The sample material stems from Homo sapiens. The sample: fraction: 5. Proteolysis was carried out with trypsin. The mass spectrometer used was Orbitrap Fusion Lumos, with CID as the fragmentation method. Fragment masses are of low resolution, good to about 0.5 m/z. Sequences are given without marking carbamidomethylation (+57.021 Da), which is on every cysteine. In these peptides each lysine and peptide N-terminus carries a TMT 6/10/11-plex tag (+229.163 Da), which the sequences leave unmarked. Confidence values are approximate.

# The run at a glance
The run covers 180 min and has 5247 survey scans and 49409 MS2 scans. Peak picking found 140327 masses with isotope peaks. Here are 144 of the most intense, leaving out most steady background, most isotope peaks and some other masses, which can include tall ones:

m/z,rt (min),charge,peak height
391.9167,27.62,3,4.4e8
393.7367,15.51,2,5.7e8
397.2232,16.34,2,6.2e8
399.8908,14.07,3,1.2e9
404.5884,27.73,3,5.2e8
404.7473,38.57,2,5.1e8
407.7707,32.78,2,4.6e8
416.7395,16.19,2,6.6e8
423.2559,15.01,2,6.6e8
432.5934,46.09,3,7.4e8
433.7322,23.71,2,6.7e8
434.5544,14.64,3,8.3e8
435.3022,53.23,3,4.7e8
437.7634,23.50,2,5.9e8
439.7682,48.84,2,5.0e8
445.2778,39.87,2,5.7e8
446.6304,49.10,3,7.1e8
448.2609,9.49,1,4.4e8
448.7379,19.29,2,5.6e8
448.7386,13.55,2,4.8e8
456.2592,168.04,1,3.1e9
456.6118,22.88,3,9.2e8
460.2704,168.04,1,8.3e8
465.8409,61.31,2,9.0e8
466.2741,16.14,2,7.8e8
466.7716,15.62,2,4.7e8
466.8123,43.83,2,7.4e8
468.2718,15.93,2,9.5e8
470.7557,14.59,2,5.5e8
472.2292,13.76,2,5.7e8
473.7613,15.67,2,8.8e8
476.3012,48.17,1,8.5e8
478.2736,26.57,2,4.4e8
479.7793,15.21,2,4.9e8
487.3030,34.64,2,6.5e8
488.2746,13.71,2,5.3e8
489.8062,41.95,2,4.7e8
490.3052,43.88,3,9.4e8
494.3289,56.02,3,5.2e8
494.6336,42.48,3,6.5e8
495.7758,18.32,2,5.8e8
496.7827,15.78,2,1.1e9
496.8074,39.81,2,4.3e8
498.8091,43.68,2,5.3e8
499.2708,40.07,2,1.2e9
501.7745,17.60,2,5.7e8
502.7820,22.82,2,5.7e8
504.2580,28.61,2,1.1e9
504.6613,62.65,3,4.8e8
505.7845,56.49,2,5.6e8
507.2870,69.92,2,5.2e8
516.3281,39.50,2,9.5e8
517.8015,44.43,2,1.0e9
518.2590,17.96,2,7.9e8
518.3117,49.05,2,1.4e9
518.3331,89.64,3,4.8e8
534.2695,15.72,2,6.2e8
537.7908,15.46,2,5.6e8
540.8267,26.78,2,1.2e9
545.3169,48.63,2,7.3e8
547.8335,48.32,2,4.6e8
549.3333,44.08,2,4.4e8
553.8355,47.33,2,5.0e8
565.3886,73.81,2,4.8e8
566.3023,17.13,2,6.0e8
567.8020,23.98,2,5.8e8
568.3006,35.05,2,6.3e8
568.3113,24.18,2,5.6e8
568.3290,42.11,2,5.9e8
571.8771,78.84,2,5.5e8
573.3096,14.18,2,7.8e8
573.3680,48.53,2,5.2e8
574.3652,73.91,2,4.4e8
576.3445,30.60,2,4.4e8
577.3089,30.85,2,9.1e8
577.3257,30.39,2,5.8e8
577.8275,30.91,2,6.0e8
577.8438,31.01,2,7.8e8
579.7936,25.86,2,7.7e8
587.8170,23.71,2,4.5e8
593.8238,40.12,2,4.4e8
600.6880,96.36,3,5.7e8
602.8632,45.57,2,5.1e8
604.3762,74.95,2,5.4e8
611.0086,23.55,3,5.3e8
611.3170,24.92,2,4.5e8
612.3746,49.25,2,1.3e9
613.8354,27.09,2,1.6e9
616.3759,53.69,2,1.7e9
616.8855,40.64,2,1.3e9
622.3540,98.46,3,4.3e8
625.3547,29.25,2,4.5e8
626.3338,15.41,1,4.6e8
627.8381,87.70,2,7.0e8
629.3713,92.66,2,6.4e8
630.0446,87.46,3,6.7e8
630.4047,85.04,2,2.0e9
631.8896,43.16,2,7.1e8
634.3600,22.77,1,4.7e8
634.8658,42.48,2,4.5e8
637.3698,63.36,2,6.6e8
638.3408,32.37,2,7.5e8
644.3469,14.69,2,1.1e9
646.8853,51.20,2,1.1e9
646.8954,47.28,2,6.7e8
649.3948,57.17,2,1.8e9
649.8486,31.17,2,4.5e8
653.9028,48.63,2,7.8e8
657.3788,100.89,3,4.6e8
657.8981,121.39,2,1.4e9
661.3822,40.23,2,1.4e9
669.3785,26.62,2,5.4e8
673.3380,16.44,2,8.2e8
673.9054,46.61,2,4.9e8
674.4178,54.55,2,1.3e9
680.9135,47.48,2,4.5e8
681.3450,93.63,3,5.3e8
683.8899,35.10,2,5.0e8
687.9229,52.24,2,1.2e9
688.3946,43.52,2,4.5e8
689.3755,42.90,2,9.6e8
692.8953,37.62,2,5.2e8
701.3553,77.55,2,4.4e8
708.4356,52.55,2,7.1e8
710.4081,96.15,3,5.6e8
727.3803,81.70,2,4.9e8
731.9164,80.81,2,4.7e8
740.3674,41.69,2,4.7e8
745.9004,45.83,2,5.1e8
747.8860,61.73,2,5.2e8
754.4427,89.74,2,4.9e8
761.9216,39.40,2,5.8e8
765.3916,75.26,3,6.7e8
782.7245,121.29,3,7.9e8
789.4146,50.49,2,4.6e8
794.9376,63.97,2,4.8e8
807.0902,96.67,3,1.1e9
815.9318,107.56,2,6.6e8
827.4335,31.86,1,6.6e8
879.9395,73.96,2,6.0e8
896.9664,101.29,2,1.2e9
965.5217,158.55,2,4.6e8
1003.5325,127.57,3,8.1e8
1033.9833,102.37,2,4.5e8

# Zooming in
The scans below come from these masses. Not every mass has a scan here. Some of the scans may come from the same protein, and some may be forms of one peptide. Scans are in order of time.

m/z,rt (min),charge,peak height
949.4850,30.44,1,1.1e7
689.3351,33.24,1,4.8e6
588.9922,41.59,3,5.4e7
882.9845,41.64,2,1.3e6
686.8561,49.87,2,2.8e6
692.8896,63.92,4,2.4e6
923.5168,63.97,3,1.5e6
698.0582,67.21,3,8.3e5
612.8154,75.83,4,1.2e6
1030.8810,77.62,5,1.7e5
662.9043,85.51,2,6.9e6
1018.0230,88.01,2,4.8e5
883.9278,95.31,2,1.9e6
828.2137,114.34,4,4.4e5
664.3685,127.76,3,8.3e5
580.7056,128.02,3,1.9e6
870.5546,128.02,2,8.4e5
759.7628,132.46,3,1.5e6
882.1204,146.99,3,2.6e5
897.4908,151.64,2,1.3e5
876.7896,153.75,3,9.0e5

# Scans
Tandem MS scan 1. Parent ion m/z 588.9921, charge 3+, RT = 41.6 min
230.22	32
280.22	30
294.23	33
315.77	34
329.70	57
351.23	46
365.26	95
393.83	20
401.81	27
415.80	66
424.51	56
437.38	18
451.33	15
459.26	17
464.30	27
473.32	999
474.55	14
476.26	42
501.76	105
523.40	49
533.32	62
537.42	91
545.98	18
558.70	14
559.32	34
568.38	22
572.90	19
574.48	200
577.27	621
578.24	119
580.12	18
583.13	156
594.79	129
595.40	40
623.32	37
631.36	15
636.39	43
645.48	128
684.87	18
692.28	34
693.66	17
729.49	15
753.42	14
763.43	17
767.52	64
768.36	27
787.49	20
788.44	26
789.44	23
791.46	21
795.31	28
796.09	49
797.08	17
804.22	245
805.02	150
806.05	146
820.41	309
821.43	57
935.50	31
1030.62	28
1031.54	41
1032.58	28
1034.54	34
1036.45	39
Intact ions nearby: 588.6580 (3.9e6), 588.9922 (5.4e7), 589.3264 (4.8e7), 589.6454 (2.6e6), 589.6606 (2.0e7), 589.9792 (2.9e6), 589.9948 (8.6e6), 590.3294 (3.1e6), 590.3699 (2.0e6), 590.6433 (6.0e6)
Peak assignments: 294.23 b1++; 365.26 b3++; 415.80 b4++; 473.32 b5++; 476.26 y4; 501.76 b6++; 537.42 b7++; 577.27 y5; 578.24 y5 13C; 583.13 precursor-H2O+++; 594.79 b8++; 645.48 b9++; 692.28 y6; 763.43 y7; 767.52 b11++; 796.09 b12++; 820.41 y8; 821.43 y8 13C; 935.50 y9; 1036.45 y10
Suggested sequence: KAATDGADTPFGR (confidence 99%)

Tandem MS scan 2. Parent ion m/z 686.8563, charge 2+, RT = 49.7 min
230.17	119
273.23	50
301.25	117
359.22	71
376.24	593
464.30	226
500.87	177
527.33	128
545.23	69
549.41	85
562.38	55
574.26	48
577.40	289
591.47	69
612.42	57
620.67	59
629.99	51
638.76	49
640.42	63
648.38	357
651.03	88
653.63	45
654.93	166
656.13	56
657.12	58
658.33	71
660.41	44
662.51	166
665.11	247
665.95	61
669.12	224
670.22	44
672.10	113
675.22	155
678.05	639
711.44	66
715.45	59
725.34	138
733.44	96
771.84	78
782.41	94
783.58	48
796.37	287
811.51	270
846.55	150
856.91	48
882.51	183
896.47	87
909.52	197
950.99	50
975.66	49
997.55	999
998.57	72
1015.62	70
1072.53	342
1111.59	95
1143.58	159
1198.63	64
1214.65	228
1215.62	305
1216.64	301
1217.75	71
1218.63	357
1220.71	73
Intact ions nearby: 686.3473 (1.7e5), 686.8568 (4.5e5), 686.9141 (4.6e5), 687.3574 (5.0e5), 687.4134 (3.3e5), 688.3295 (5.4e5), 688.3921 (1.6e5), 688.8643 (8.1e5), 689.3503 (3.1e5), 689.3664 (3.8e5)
Peak assignments: 273.23 a1; 301.25 b1; 359.22 y3-NH3; 376.24 y3; 464.30 b2; 545.23 y5-NH3; 549.41 a3; 562.38 y5; 577.40 b3; 648.38 b4; 678.05 precursor-H2O++; 725.34 y6; 796.37 y7; 811.51 b5; 882.51 b6; 909.52 y8; 997.55 b7; 998.57 b7 13C; 1072.53 y9; 1111.59 b8; 1198.63 b9
Suggested sequence: AYLAYADNSR (confidence 99%)

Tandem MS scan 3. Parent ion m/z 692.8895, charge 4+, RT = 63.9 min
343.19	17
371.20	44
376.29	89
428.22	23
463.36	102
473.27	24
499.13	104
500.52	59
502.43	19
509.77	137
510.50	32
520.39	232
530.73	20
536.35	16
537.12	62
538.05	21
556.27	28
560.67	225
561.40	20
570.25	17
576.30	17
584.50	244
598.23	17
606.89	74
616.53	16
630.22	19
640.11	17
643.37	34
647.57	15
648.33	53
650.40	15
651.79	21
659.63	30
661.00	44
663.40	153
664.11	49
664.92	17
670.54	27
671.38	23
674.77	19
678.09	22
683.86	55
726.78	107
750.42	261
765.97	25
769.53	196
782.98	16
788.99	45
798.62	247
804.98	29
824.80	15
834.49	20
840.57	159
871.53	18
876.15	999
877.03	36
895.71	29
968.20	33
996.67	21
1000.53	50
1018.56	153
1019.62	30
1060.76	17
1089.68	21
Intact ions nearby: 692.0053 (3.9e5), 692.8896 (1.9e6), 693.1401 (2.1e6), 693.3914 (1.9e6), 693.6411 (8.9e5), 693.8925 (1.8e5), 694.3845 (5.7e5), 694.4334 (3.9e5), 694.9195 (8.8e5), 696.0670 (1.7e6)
Peak assignments: 376.29 y1; 463.36 y2; 473.27 b5++; 509.77 y9++; 520.39 y3; 606.89 b8++; 648.33 y5; 663.40 b9++; 798.62 b4-H2O; 804.98 b12++; 834.49 y7; 840.57 b13++; 876.15 b14++; 996.67 b17++; 1000.53 y9-H2O; 1018.56 y9; 1019.62 y9 13C
Suggested sequence: KASAEGPLLGPEAAPSGEGAGSK (confidence 99%)

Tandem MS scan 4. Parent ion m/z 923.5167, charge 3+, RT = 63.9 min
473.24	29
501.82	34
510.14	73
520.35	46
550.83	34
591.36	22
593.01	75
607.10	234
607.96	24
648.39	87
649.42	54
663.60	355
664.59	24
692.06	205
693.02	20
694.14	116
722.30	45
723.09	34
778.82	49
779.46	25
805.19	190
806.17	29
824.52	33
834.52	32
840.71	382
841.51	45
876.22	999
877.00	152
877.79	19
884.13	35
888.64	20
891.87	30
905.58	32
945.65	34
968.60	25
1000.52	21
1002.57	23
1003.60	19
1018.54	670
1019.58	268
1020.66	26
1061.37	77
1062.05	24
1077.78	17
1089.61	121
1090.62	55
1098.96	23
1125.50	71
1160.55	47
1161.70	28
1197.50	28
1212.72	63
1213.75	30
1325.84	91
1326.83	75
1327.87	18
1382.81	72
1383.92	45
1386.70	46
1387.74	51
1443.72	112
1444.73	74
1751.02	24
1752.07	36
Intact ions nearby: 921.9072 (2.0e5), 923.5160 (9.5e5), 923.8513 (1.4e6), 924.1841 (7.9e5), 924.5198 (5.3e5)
The same neutral mass as scan 3, in a different charge state and at about the same time. Recurring here: scan 3's b9++, b12++, b13++, b14++, y3, y5, y7 and y9.
Peak assignments: 473.24 b5++; 501.82 b6++; 520.35 y3; 591.36 y4; 607.10 b8++; 648.39 y5; 663.60 b9++; 692.06 b10++; 694.14 y13++; 722.30 y14++; 778.82 y15++; 805.19 b12++; 834.52 y7; 840.71 b13++; 876.22 b14++; 884.13 y17++; 945.65 b5; 1000.52 y9-H2O; 1002.57 b6; 1018.54 y9; 1019.58 y9 13C; 1089.61 y10; 1090.62 y10 13C; 1160.55 y11; 1161.70 y11 13C; 1212.72 b8; 1213.75 b8 13C; 1325.84 b9; 1326.83 b9 13C; 1382.81 b10; 1383.92 b10 13C; 1386.70 y13; 1443.72 y14; 1444.73 y14 13C; 1751.02 b14
Suggested sequence: KASAEGPLLGPEAAPSGEGAGSK (confidence 99%)

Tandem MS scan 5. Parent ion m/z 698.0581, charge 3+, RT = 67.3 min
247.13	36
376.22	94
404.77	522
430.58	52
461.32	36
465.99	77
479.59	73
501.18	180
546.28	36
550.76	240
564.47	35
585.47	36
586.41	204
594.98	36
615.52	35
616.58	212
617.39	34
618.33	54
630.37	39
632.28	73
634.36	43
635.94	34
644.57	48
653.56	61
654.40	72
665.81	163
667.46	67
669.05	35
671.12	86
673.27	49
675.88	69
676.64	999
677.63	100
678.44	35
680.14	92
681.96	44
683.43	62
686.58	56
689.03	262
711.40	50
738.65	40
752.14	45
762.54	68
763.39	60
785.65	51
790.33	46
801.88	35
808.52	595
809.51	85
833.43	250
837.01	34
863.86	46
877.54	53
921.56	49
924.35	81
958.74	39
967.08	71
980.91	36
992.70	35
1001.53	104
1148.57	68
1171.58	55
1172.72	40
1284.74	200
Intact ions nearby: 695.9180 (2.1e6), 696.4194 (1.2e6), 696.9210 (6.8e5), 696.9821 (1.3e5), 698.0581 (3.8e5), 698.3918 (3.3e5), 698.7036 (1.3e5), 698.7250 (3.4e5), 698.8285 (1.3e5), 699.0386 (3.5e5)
Peak assignments: 376.22 y1; 404.77 y5++; 461.32 y6++; 501.18 b8++; 546.28 y8++; 550.76 b9++; 586.41 b10++; 630.37 y10++; 634.36 b4; 665.81 y11++; 711.40 y4; 762.54 b5; 808.52 y5; 809.51 y5 13C; 833.43 b6; 921.56 y6; 992.70 y7; 1001.53 b8; 1171.58 b10; 1172.72 b10 13C; 1284.74 b11
Suggested sequence: GSMEQAPAVALPPTHK (confidence 99%)

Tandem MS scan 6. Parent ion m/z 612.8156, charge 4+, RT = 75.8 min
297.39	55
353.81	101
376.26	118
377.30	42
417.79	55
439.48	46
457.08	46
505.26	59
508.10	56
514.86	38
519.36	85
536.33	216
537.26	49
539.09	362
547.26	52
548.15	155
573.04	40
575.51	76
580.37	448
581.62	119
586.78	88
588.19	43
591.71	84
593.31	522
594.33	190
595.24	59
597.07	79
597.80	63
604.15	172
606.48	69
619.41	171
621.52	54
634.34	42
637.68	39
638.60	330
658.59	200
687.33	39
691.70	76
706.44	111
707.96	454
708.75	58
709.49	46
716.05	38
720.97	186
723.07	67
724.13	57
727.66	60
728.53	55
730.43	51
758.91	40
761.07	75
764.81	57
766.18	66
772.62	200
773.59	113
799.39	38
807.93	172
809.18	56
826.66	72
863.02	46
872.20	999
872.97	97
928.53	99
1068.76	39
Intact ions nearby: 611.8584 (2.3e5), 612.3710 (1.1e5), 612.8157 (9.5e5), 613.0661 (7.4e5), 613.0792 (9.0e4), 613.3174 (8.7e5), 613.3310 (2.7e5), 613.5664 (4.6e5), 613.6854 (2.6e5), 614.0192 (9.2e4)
Peak assignments: 353.81 y4++; 376.26 y1; 377.30 y1 13C; 417.79 y5++; 519.36 y2-NH3; 536.33 y2; 537.26 y2 13C; 593.31 y3; 594.33 y3 13C; 658.59 b10++; 706.44 y4; 707.96 b11++; 772.62 b12++; 807.93 b13++; 872.20 b14++; 928.53 b15++
Suggested sequence: EGAREEDLDAVEAQIGCK (confidence 90%)

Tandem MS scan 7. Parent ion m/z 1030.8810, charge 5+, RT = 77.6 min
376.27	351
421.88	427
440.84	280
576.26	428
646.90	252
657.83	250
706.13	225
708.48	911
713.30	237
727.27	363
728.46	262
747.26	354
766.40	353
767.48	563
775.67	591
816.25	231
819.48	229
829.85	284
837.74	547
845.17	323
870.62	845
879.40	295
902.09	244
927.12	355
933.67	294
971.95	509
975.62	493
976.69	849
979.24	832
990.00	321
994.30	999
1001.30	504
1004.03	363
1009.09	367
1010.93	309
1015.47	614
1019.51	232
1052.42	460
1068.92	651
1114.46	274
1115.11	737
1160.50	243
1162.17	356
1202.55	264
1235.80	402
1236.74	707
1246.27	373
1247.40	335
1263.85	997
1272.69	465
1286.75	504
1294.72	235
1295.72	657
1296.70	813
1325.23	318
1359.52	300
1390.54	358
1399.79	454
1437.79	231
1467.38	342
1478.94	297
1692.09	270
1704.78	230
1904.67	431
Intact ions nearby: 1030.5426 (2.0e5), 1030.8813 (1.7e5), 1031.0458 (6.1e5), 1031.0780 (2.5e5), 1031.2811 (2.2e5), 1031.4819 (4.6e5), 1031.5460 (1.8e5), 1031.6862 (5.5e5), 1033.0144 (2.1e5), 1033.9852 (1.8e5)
Peak assignments: 376.27 y1; 421.88 b5++; 646.90 b9++; 708.48 y9++; 727.27 b4; 775.67 b11++; 837.74 y11++; 902.09 y12++; 975.62 y13++; 990.00 b15++; 1015.47 y22+++ or b23+++; 1019.51 y14++; 1235.80 y18++; 1272.69 b19++; 1359.52 b33+++; 1478.94 b22++
Suggested sequence: LLRDDEAHLQEDQGEEECFHDCSASFEEEPGADKVENK (confidence 90%)

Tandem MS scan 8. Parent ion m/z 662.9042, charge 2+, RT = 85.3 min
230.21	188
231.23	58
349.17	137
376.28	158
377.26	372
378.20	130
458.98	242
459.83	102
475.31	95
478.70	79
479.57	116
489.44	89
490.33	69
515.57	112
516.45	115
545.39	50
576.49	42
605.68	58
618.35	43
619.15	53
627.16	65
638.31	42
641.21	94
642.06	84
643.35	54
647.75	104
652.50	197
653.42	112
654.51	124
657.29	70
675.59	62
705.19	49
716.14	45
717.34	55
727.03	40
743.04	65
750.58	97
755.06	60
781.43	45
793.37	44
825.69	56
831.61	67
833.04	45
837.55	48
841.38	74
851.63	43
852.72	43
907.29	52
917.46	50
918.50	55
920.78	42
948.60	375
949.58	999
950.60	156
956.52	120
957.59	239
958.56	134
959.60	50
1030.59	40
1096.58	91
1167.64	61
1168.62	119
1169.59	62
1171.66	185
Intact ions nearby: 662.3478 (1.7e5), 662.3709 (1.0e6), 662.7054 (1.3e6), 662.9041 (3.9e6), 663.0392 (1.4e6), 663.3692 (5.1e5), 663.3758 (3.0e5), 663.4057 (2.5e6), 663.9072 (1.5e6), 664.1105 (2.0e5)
Peak assignments: 349.17 a1; 376.28 y1; 377.26 b1; 378.20 b1 13C; 489.44 y2; 545.39 b3; 652.50 y3; 851.63 y5; 948.60 y6; 949.58 b6; 950.60 b6 13C
Suggested sequence: FPAQYLK (confidence 80%); or something else (confidence 20%)

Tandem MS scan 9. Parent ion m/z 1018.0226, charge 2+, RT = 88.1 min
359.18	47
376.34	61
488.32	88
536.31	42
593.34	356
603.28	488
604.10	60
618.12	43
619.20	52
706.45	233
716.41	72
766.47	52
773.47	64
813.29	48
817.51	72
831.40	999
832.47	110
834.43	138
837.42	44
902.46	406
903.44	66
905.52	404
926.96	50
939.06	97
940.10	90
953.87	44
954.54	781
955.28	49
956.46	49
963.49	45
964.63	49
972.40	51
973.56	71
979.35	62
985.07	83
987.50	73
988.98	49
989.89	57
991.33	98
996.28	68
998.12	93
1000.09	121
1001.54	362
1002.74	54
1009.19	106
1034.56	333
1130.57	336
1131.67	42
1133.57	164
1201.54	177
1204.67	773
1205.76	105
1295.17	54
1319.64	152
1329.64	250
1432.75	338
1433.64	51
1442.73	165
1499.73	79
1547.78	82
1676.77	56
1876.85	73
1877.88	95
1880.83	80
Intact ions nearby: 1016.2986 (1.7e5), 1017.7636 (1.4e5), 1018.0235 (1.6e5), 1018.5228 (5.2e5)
Against scan 6, the neutral mass is about 413.20 Da lighter. The peaks in common include scan 6's y1, y2, y3 and y4.
Peak assignments: 359.18 b1; 376.34 y1; 488.32 b2; 536.31 y2; 593.34 y3; 603.28 b3; 604.10 b3 13C; 706.45 y4; 716.41 b4; 813.29 b5-H2O; 817.51 y5-NH3; 831.40 b5; 832.47 b5 13C; 834.43 y5; 902.46 b6; 903.44 b6 13C; 905.52 y6; 973.56 a7; 1001.54 b7; 1002.74 b7 13C; 1009.19 precursor-H2O++; 1034.56 y7; 1130.57 b8; 1131.67 b8 13C; 1133.57 y8; 1201.54 b9; 1204.67 y9; 1205.76 y9 13C; 1319.64 y10; 1329.64 b10; 1432.75 y11; 1433.64 y11 13C; 1442.73 b11; 1499.73 b12; 1547.78 y12; 1676.77 y13
Suggested sequence: EEDLDAVEAQIGCK (confidence 99%)

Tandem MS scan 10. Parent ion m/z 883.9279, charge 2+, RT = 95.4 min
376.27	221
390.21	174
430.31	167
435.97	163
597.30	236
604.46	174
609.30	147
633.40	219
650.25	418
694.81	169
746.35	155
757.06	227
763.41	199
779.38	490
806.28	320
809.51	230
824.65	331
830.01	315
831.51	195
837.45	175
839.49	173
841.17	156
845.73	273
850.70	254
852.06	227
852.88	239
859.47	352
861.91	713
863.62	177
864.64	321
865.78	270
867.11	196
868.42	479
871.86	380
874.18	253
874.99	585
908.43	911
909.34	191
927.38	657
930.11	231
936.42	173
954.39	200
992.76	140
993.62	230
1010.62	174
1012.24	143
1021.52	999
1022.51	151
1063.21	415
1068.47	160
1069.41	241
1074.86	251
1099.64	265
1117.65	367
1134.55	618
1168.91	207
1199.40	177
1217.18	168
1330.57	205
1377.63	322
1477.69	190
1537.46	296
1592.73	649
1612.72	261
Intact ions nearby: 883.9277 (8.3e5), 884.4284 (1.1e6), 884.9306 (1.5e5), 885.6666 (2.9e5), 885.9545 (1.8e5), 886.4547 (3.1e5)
Peak assignments: 390.21 b1; 430.31 y7++; 633.40 y5; 650.25 b3; 746.35 y6; 779.38 b4; 859.47 y7; 874.99 precursor-H2O++; 908.43 b5; 909.34 b5 13C; 1021.52 b6; 1022.51 b6 13C; 1117.65 y9; 1134.55 b7; 1330.57 b9-H2O; 1377.63 y11; 1477.69 b10; 1592.73 b11
Suggested sequence: CMEEELLTIEDR (confidence 99%)

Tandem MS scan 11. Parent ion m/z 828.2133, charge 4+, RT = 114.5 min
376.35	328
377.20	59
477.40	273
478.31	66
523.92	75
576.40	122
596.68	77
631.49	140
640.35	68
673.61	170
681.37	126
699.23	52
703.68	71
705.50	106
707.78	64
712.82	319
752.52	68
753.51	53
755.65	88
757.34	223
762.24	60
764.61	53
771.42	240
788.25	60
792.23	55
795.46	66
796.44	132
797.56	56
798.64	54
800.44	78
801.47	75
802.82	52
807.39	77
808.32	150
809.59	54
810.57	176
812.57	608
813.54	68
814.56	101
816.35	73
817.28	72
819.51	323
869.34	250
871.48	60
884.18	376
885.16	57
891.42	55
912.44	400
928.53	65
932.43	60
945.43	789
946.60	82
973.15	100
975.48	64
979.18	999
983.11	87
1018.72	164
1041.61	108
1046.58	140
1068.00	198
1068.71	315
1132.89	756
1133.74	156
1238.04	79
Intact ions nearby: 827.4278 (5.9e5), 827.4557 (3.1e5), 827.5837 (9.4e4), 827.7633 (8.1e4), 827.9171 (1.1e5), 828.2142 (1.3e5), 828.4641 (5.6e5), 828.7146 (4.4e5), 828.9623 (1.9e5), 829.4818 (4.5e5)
Peak assignments: 376.35 y1; 377.20 y1 13C; 477.40 y2; 478.31 y2 13C; 523.92 y7++; 576.40 y3; 673.61 y10++ or a2; 705.50 y4; 819.51 y5-NH3; 884.18 b11++; 983.11 b13++; 1018.72 b14++; 1046.58 y7; 1068.00 b15++; 1132.89 b16++
Suggested sequence: NKPQQNLQEDLPTAVEPLMEVTK (confidence 99%)

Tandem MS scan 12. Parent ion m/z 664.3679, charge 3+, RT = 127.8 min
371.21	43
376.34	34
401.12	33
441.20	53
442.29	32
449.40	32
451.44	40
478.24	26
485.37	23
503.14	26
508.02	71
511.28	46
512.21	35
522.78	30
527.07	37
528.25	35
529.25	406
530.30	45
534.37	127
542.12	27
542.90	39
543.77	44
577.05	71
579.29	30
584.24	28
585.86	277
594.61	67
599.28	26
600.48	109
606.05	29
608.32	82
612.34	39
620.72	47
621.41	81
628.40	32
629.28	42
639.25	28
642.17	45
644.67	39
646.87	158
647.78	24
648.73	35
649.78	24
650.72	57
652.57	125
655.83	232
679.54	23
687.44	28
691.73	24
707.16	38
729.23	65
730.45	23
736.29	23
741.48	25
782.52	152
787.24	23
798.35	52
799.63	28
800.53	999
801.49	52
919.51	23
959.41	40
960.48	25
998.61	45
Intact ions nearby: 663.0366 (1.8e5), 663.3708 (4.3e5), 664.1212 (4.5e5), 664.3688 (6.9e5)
Peak assignments: no assignments
Suggested sequence: no peptide assigned

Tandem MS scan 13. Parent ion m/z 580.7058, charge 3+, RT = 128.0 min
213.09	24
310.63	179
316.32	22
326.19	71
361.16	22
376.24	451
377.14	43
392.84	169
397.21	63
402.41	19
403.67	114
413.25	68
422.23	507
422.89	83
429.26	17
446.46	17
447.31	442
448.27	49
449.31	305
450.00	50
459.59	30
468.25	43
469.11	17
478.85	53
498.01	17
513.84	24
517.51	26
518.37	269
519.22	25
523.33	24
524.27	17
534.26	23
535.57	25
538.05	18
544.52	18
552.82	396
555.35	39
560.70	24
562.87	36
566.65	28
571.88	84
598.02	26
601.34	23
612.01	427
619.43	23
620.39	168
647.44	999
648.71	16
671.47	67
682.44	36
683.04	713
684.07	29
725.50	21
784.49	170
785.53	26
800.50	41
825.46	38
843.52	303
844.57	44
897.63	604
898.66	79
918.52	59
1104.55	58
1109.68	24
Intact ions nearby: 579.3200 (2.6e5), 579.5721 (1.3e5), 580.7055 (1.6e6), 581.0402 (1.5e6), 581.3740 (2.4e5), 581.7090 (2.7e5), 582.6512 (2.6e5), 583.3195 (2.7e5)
Peak assignments: 316.32 y4++; 376.24 y1; 377.14 y1 13C; 392.84 b5++; 422.23 y6++; 429.26 y2-H2O; 447.31 y2; 448.27 y2 13C; 449.31 b6++; 478.85 y7++; 518.37 y3; 519.22 y3 13C; 535.57 y8++; 612.01 b9++; 647.44 b10++; 671.47 b4; 683.04 b11++; 784.49 b5; 785.53 b5 13C; 825.46 y6-H2O; 843.52 y6; 844.57 y6 13C; 897.63 b6; 898.66 b6 13C; 1109.68 b8
Suggested sequence: TLQVLLPDLAAK (confidence 99%)

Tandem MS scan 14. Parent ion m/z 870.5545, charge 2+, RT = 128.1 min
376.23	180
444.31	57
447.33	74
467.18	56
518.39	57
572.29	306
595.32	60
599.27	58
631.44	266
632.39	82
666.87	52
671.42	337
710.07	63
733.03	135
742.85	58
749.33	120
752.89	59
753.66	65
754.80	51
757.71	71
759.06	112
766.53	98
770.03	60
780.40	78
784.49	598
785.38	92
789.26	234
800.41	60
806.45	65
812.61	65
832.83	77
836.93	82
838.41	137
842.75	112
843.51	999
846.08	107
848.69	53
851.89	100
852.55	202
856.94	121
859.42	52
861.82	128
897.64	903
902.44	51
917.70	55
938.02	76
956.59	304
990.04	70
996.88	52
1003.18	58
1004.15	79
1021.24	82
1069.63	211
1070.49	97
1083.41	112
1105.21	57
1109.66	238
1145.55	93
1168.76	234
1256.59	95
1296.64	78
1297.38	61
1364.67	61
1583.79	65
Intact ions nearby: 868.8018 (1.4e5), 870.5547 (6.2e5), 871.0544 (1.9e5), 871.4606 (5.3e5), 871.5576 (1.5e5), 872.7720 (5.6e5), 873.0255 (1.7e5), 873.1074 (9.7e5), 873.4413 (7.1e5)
Same neutral mass as scan 13, at another charge and at about the same time. Shared peaks include scan 13's b4, b5, b6, b8, y1, y2, y3 and y6.
Peak assignments: 376.23 y1; 444.31 b2; 447.33 y2; 518.39 y3; 572.29 b3; 631.44 y4; 632.39 y4 13C; 671.42 b4; 766.53 b5-H2O; 784.49 b5; 785.38 b5 13C; 843.51 y6; 861.82 precursor-H2O++; 897.64 b6; 956.59 y7; 1069.63 y8; 1070.49 y8 13C; 1109.66 b8; 1168.76 y9
Suggested sequence: TLQVLLPDLAAK (confidence 99%)

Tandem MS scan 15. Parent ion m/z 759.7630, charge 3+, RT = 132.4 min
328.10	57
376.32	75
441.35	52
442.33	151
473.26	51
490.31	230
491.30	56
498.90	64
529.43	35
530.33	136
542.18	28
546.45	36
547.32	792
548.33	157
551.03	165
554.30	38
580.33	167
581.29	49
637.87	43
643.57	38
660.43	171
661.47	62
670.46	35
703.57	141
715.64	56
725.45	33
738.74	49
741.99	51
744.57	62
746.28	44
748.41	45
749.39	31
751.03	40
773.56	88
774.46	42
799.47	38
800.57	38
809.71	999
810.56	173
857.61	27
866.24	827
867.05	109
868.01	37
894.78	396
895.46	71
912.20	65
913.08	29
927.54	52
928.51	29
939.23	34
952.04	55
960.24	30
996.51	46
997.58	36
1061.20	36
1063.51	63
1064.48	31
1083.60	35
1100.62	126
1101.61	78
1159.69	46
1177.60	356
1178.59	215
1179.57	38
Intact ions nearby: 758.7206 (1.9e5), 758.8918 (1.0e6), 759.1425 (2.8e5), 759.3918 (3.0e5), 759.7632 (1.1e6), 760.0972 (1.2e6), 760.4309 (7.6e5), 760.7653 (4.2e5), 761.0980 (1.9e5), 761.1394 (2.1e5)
Peak assignments: 376.32 y1; 442.33 b2; 473.26 y2-NH3; 490.31 y2; 491.30 y2 13C; 530.33 y3-NH3; 547.32 y3; 548.33 y3 13C; 551.03 y8++; 580.33 b8-H2O++; 637.87 b9++; 660.43 y4; 661.47 y4 13C; 670.46 b4; 703.57 b10++; 773.56 y5; 774.46 y5 13C; 799.47 b5; 809.71 b12++; 866.24 b13++; 894.78 b14++; 927.54 b6; 928.51 b6 13C; 996.51 b7-H2O; 1100.62 y8; 1101.61 y8 13C; 1177.60 b8; 1178.59 b8 13C
Suggested sequence: IVPMEQSYPMVLLGNK (confidence 99%)

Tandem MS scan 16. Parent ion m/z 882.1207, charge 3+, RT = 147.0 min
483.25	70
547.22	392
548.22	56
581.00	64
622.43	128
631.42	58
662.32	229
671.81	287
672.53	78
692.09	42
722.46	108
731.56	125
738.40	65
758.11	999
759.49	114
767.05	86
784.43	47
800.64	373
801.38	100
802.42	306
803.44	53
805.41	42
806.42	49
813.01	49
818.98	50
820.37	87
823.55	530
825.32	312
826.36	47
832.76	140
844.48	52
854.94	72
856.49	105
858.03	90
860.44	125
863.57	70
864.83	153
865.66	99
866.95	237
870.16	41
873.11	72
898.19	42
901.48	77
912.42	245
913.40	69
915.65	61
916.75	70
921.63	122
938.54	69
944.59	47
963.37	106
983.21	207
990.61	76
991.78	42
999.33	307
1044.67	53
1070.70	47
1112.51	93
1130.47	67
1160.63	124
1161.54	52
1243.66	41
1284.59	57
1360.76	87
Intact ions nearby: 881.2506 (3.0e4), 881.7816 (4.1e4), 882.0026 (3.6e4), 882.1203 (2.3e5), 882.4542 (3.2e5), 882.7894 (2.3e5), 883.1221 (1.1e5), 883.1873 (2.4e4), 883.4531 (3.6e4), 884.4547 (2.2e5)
Peak assignments: 547.22 y4; 548.22 y4 13C; 662.32 y5; 671.81 b11-H2O++; 722.46 b12-H2O++; 731.56 b12++; 758.11 b13-H2O++; 767.05 b13++; 806.42 b5; 823.55 b14++; 825.32 y6; 826.36 y6 13C; 858.03 b15-H2O++; 860.44 b6-NH3; 866.95 b15++; 901.48 b16-H2O++; 912.42 y7; 913.40 y7 13C; 983.21 b17-H2O++; 990.61 b7; 991.78 b7 13C; 999.33 y8; 1112.51 y9; 1160.63 b9; 1161.54 b9 13C; 1243.66 b10-H2O; 1284.59 y11; 1360.76 b11
Suggested sequence: FLDSNALGLTVTALSSYDPQM[Oxidation]R (confidence 99%)

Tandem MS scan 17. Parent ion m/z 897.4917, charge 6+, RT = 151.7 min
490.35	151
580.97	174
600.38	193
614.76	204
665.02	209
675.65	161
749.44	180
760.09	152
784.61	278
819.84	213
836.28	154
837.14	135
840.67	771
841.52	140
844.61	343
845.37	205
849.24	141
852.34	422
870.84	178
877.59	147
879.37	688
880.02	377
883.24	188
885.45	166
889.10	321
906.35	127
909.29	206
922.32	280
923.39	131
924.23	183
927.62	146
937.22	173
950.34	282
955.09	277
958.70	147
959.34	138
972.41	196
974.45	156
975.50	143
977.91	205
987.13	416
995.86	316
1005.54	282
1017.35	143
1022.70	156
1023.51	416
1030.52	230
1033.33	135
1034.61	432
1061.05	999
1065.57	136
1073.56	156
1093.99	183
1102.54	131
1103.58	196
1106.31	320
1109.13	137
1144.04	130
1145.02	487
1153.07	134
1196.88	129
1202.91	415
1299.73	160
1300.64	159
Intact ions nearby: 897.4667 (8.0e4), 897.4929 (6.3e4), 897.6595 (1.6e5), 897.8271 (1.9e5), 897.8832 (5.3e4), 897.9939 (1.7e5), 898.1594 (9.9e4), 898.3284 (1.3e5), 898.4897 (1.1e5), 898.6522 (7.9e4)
Peak assignments: no assignments
Suggested sequence: none found

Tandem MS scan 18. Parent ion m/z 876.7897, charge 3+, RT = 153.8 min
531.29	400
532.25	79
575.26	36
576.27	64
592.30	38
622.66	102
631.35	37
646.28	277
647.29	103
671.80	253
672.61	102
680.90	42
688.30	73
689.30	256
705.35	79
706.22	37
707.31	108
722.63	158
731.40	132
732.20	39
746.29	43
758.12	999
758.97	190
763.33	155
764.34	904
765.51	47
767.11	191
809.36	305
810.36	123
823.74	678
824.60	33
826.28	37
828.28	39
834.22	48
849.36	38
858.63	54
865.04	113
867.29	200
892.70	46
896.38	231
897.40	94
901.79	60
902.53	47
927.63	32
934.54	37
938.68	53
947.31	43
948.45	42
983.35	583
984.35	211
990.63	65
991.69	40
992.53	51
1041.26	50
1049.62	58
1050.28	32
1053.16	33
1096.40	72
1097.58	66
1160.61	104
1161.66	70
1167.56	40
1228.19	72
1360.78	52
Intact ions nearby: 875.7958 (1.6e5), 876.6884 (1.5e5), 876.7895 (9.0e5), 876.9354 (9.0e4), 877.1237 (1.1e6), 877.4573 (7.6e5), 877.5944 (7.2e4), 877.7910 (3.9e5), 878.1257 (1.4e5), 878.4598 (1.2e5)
Against scan 16, the neutral mass is about 15.99 Da lighter. Recurring here: that scan's b7, b9, b11, b12++, b13++ and b14++. Shifted by that mass: that scan's y4 to 531.29, y5 to 646.28, y6 to 809.36, y7 to 896.38, y8 to 983.35.
Peak assignments: 531.29 y4; 532.25 y4 13C; 646.28 y5; 647.29 y5 13C; 671.80 b11-H2O++; 680.90 b11++; 722.63 b12-H2O++; 731.40 b12++; 758.12 b13-H2O++; 767.11 b13++; 809.36 y6; 810.36 y6 13C; 823.74 b14++; 867.29 b15++ or y16-H2O++; 896.38 y7; 897.40 y7 13C; 983.35 y8; 984.35 y8 13C; 990.63 b7; 991.69 b7 13C; 1049.62 b18++; 1096.40 y9; 1160.61 b9; 1161.66 b9 13C; 1167.56 y10; 1360.78 b11
Suggested sequence: FLDSNALGLTVTALSSYDPQMR (confidence 90%)

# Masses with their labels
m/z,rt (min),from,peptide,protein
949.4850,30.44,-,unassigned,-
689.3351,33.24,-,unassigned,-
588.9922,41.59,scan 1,KAATDGADTPFGR,PPP1R13L
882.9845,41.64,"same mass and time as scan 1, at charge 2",KAATDGADTPFGR,PPP1R13L
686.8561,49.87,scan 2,AYLAYADNSR,ATR
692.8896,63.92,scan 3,KASAEGPLLGPEAAPSGEGAGSK,CHLSN
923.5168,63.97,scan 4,KASAEGPLLGPEAAPSGEGAGSK,CHLSN
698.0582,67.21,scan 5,GSMEQAPAVALPPTHK,PPP1R13L
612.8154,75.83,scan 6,EGAREEDLDAVEAQIGCK,FBXO3
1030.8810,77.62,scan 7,LLRDDEAHLQEDQGEEECFHDCSASFEEEPGADKVENK,TTC1
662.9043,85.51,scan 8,FPAQYLK (uncertain),"SKIC2, if the peptide is right"
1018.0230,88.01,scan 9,EEDLDAVEAQIGCK,FBXO3
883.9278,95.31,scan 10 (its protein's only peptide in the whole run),CMEEELLTIEDR,IFIH1 (rests on one peptide)
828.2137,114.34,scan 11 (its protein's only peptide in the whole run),NKPQQNLQEDLPTAVEPLMEVTK,PHF3 (rests on one peptide)
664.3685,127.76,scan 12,unassigned,-
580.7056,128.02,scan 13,TLQVLLPDLAAK,ATR
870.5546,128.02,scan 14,TLQVLLPDLAAK,ATR
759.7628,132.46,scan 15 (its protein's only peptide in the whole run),IVPMEQSYPMVLLGNK,RAB7B (rests on one peptide)
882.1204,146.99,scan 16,FLDSNALGLTVTALSSYDPQM[Oxidation]R,URB1
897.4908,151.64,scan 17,unassigned,-
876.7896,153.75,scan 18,FLDSNALGLTVTALSSYDPQMR,URB1

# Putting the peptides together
- Scans 1 and 5: 2 peptides of RelA-associated inhibitor (PPP1R13L, Q8WUF5). These scans cover residues 87-99 and 525-540 of its 828 residues.
- Scans 2, 13 and 14: 2 peptides of Serine/threonine-protein kinase ATR (ATR, Q13535). These scans cover residues 994-1005 and 1403-1412 of its 2644 residues.
- Scans 6 and 9: 2 peptides of F-box only protein 3 (FBXO3, Q9UK99). These scans cover residues 120-137 of its 471 residues.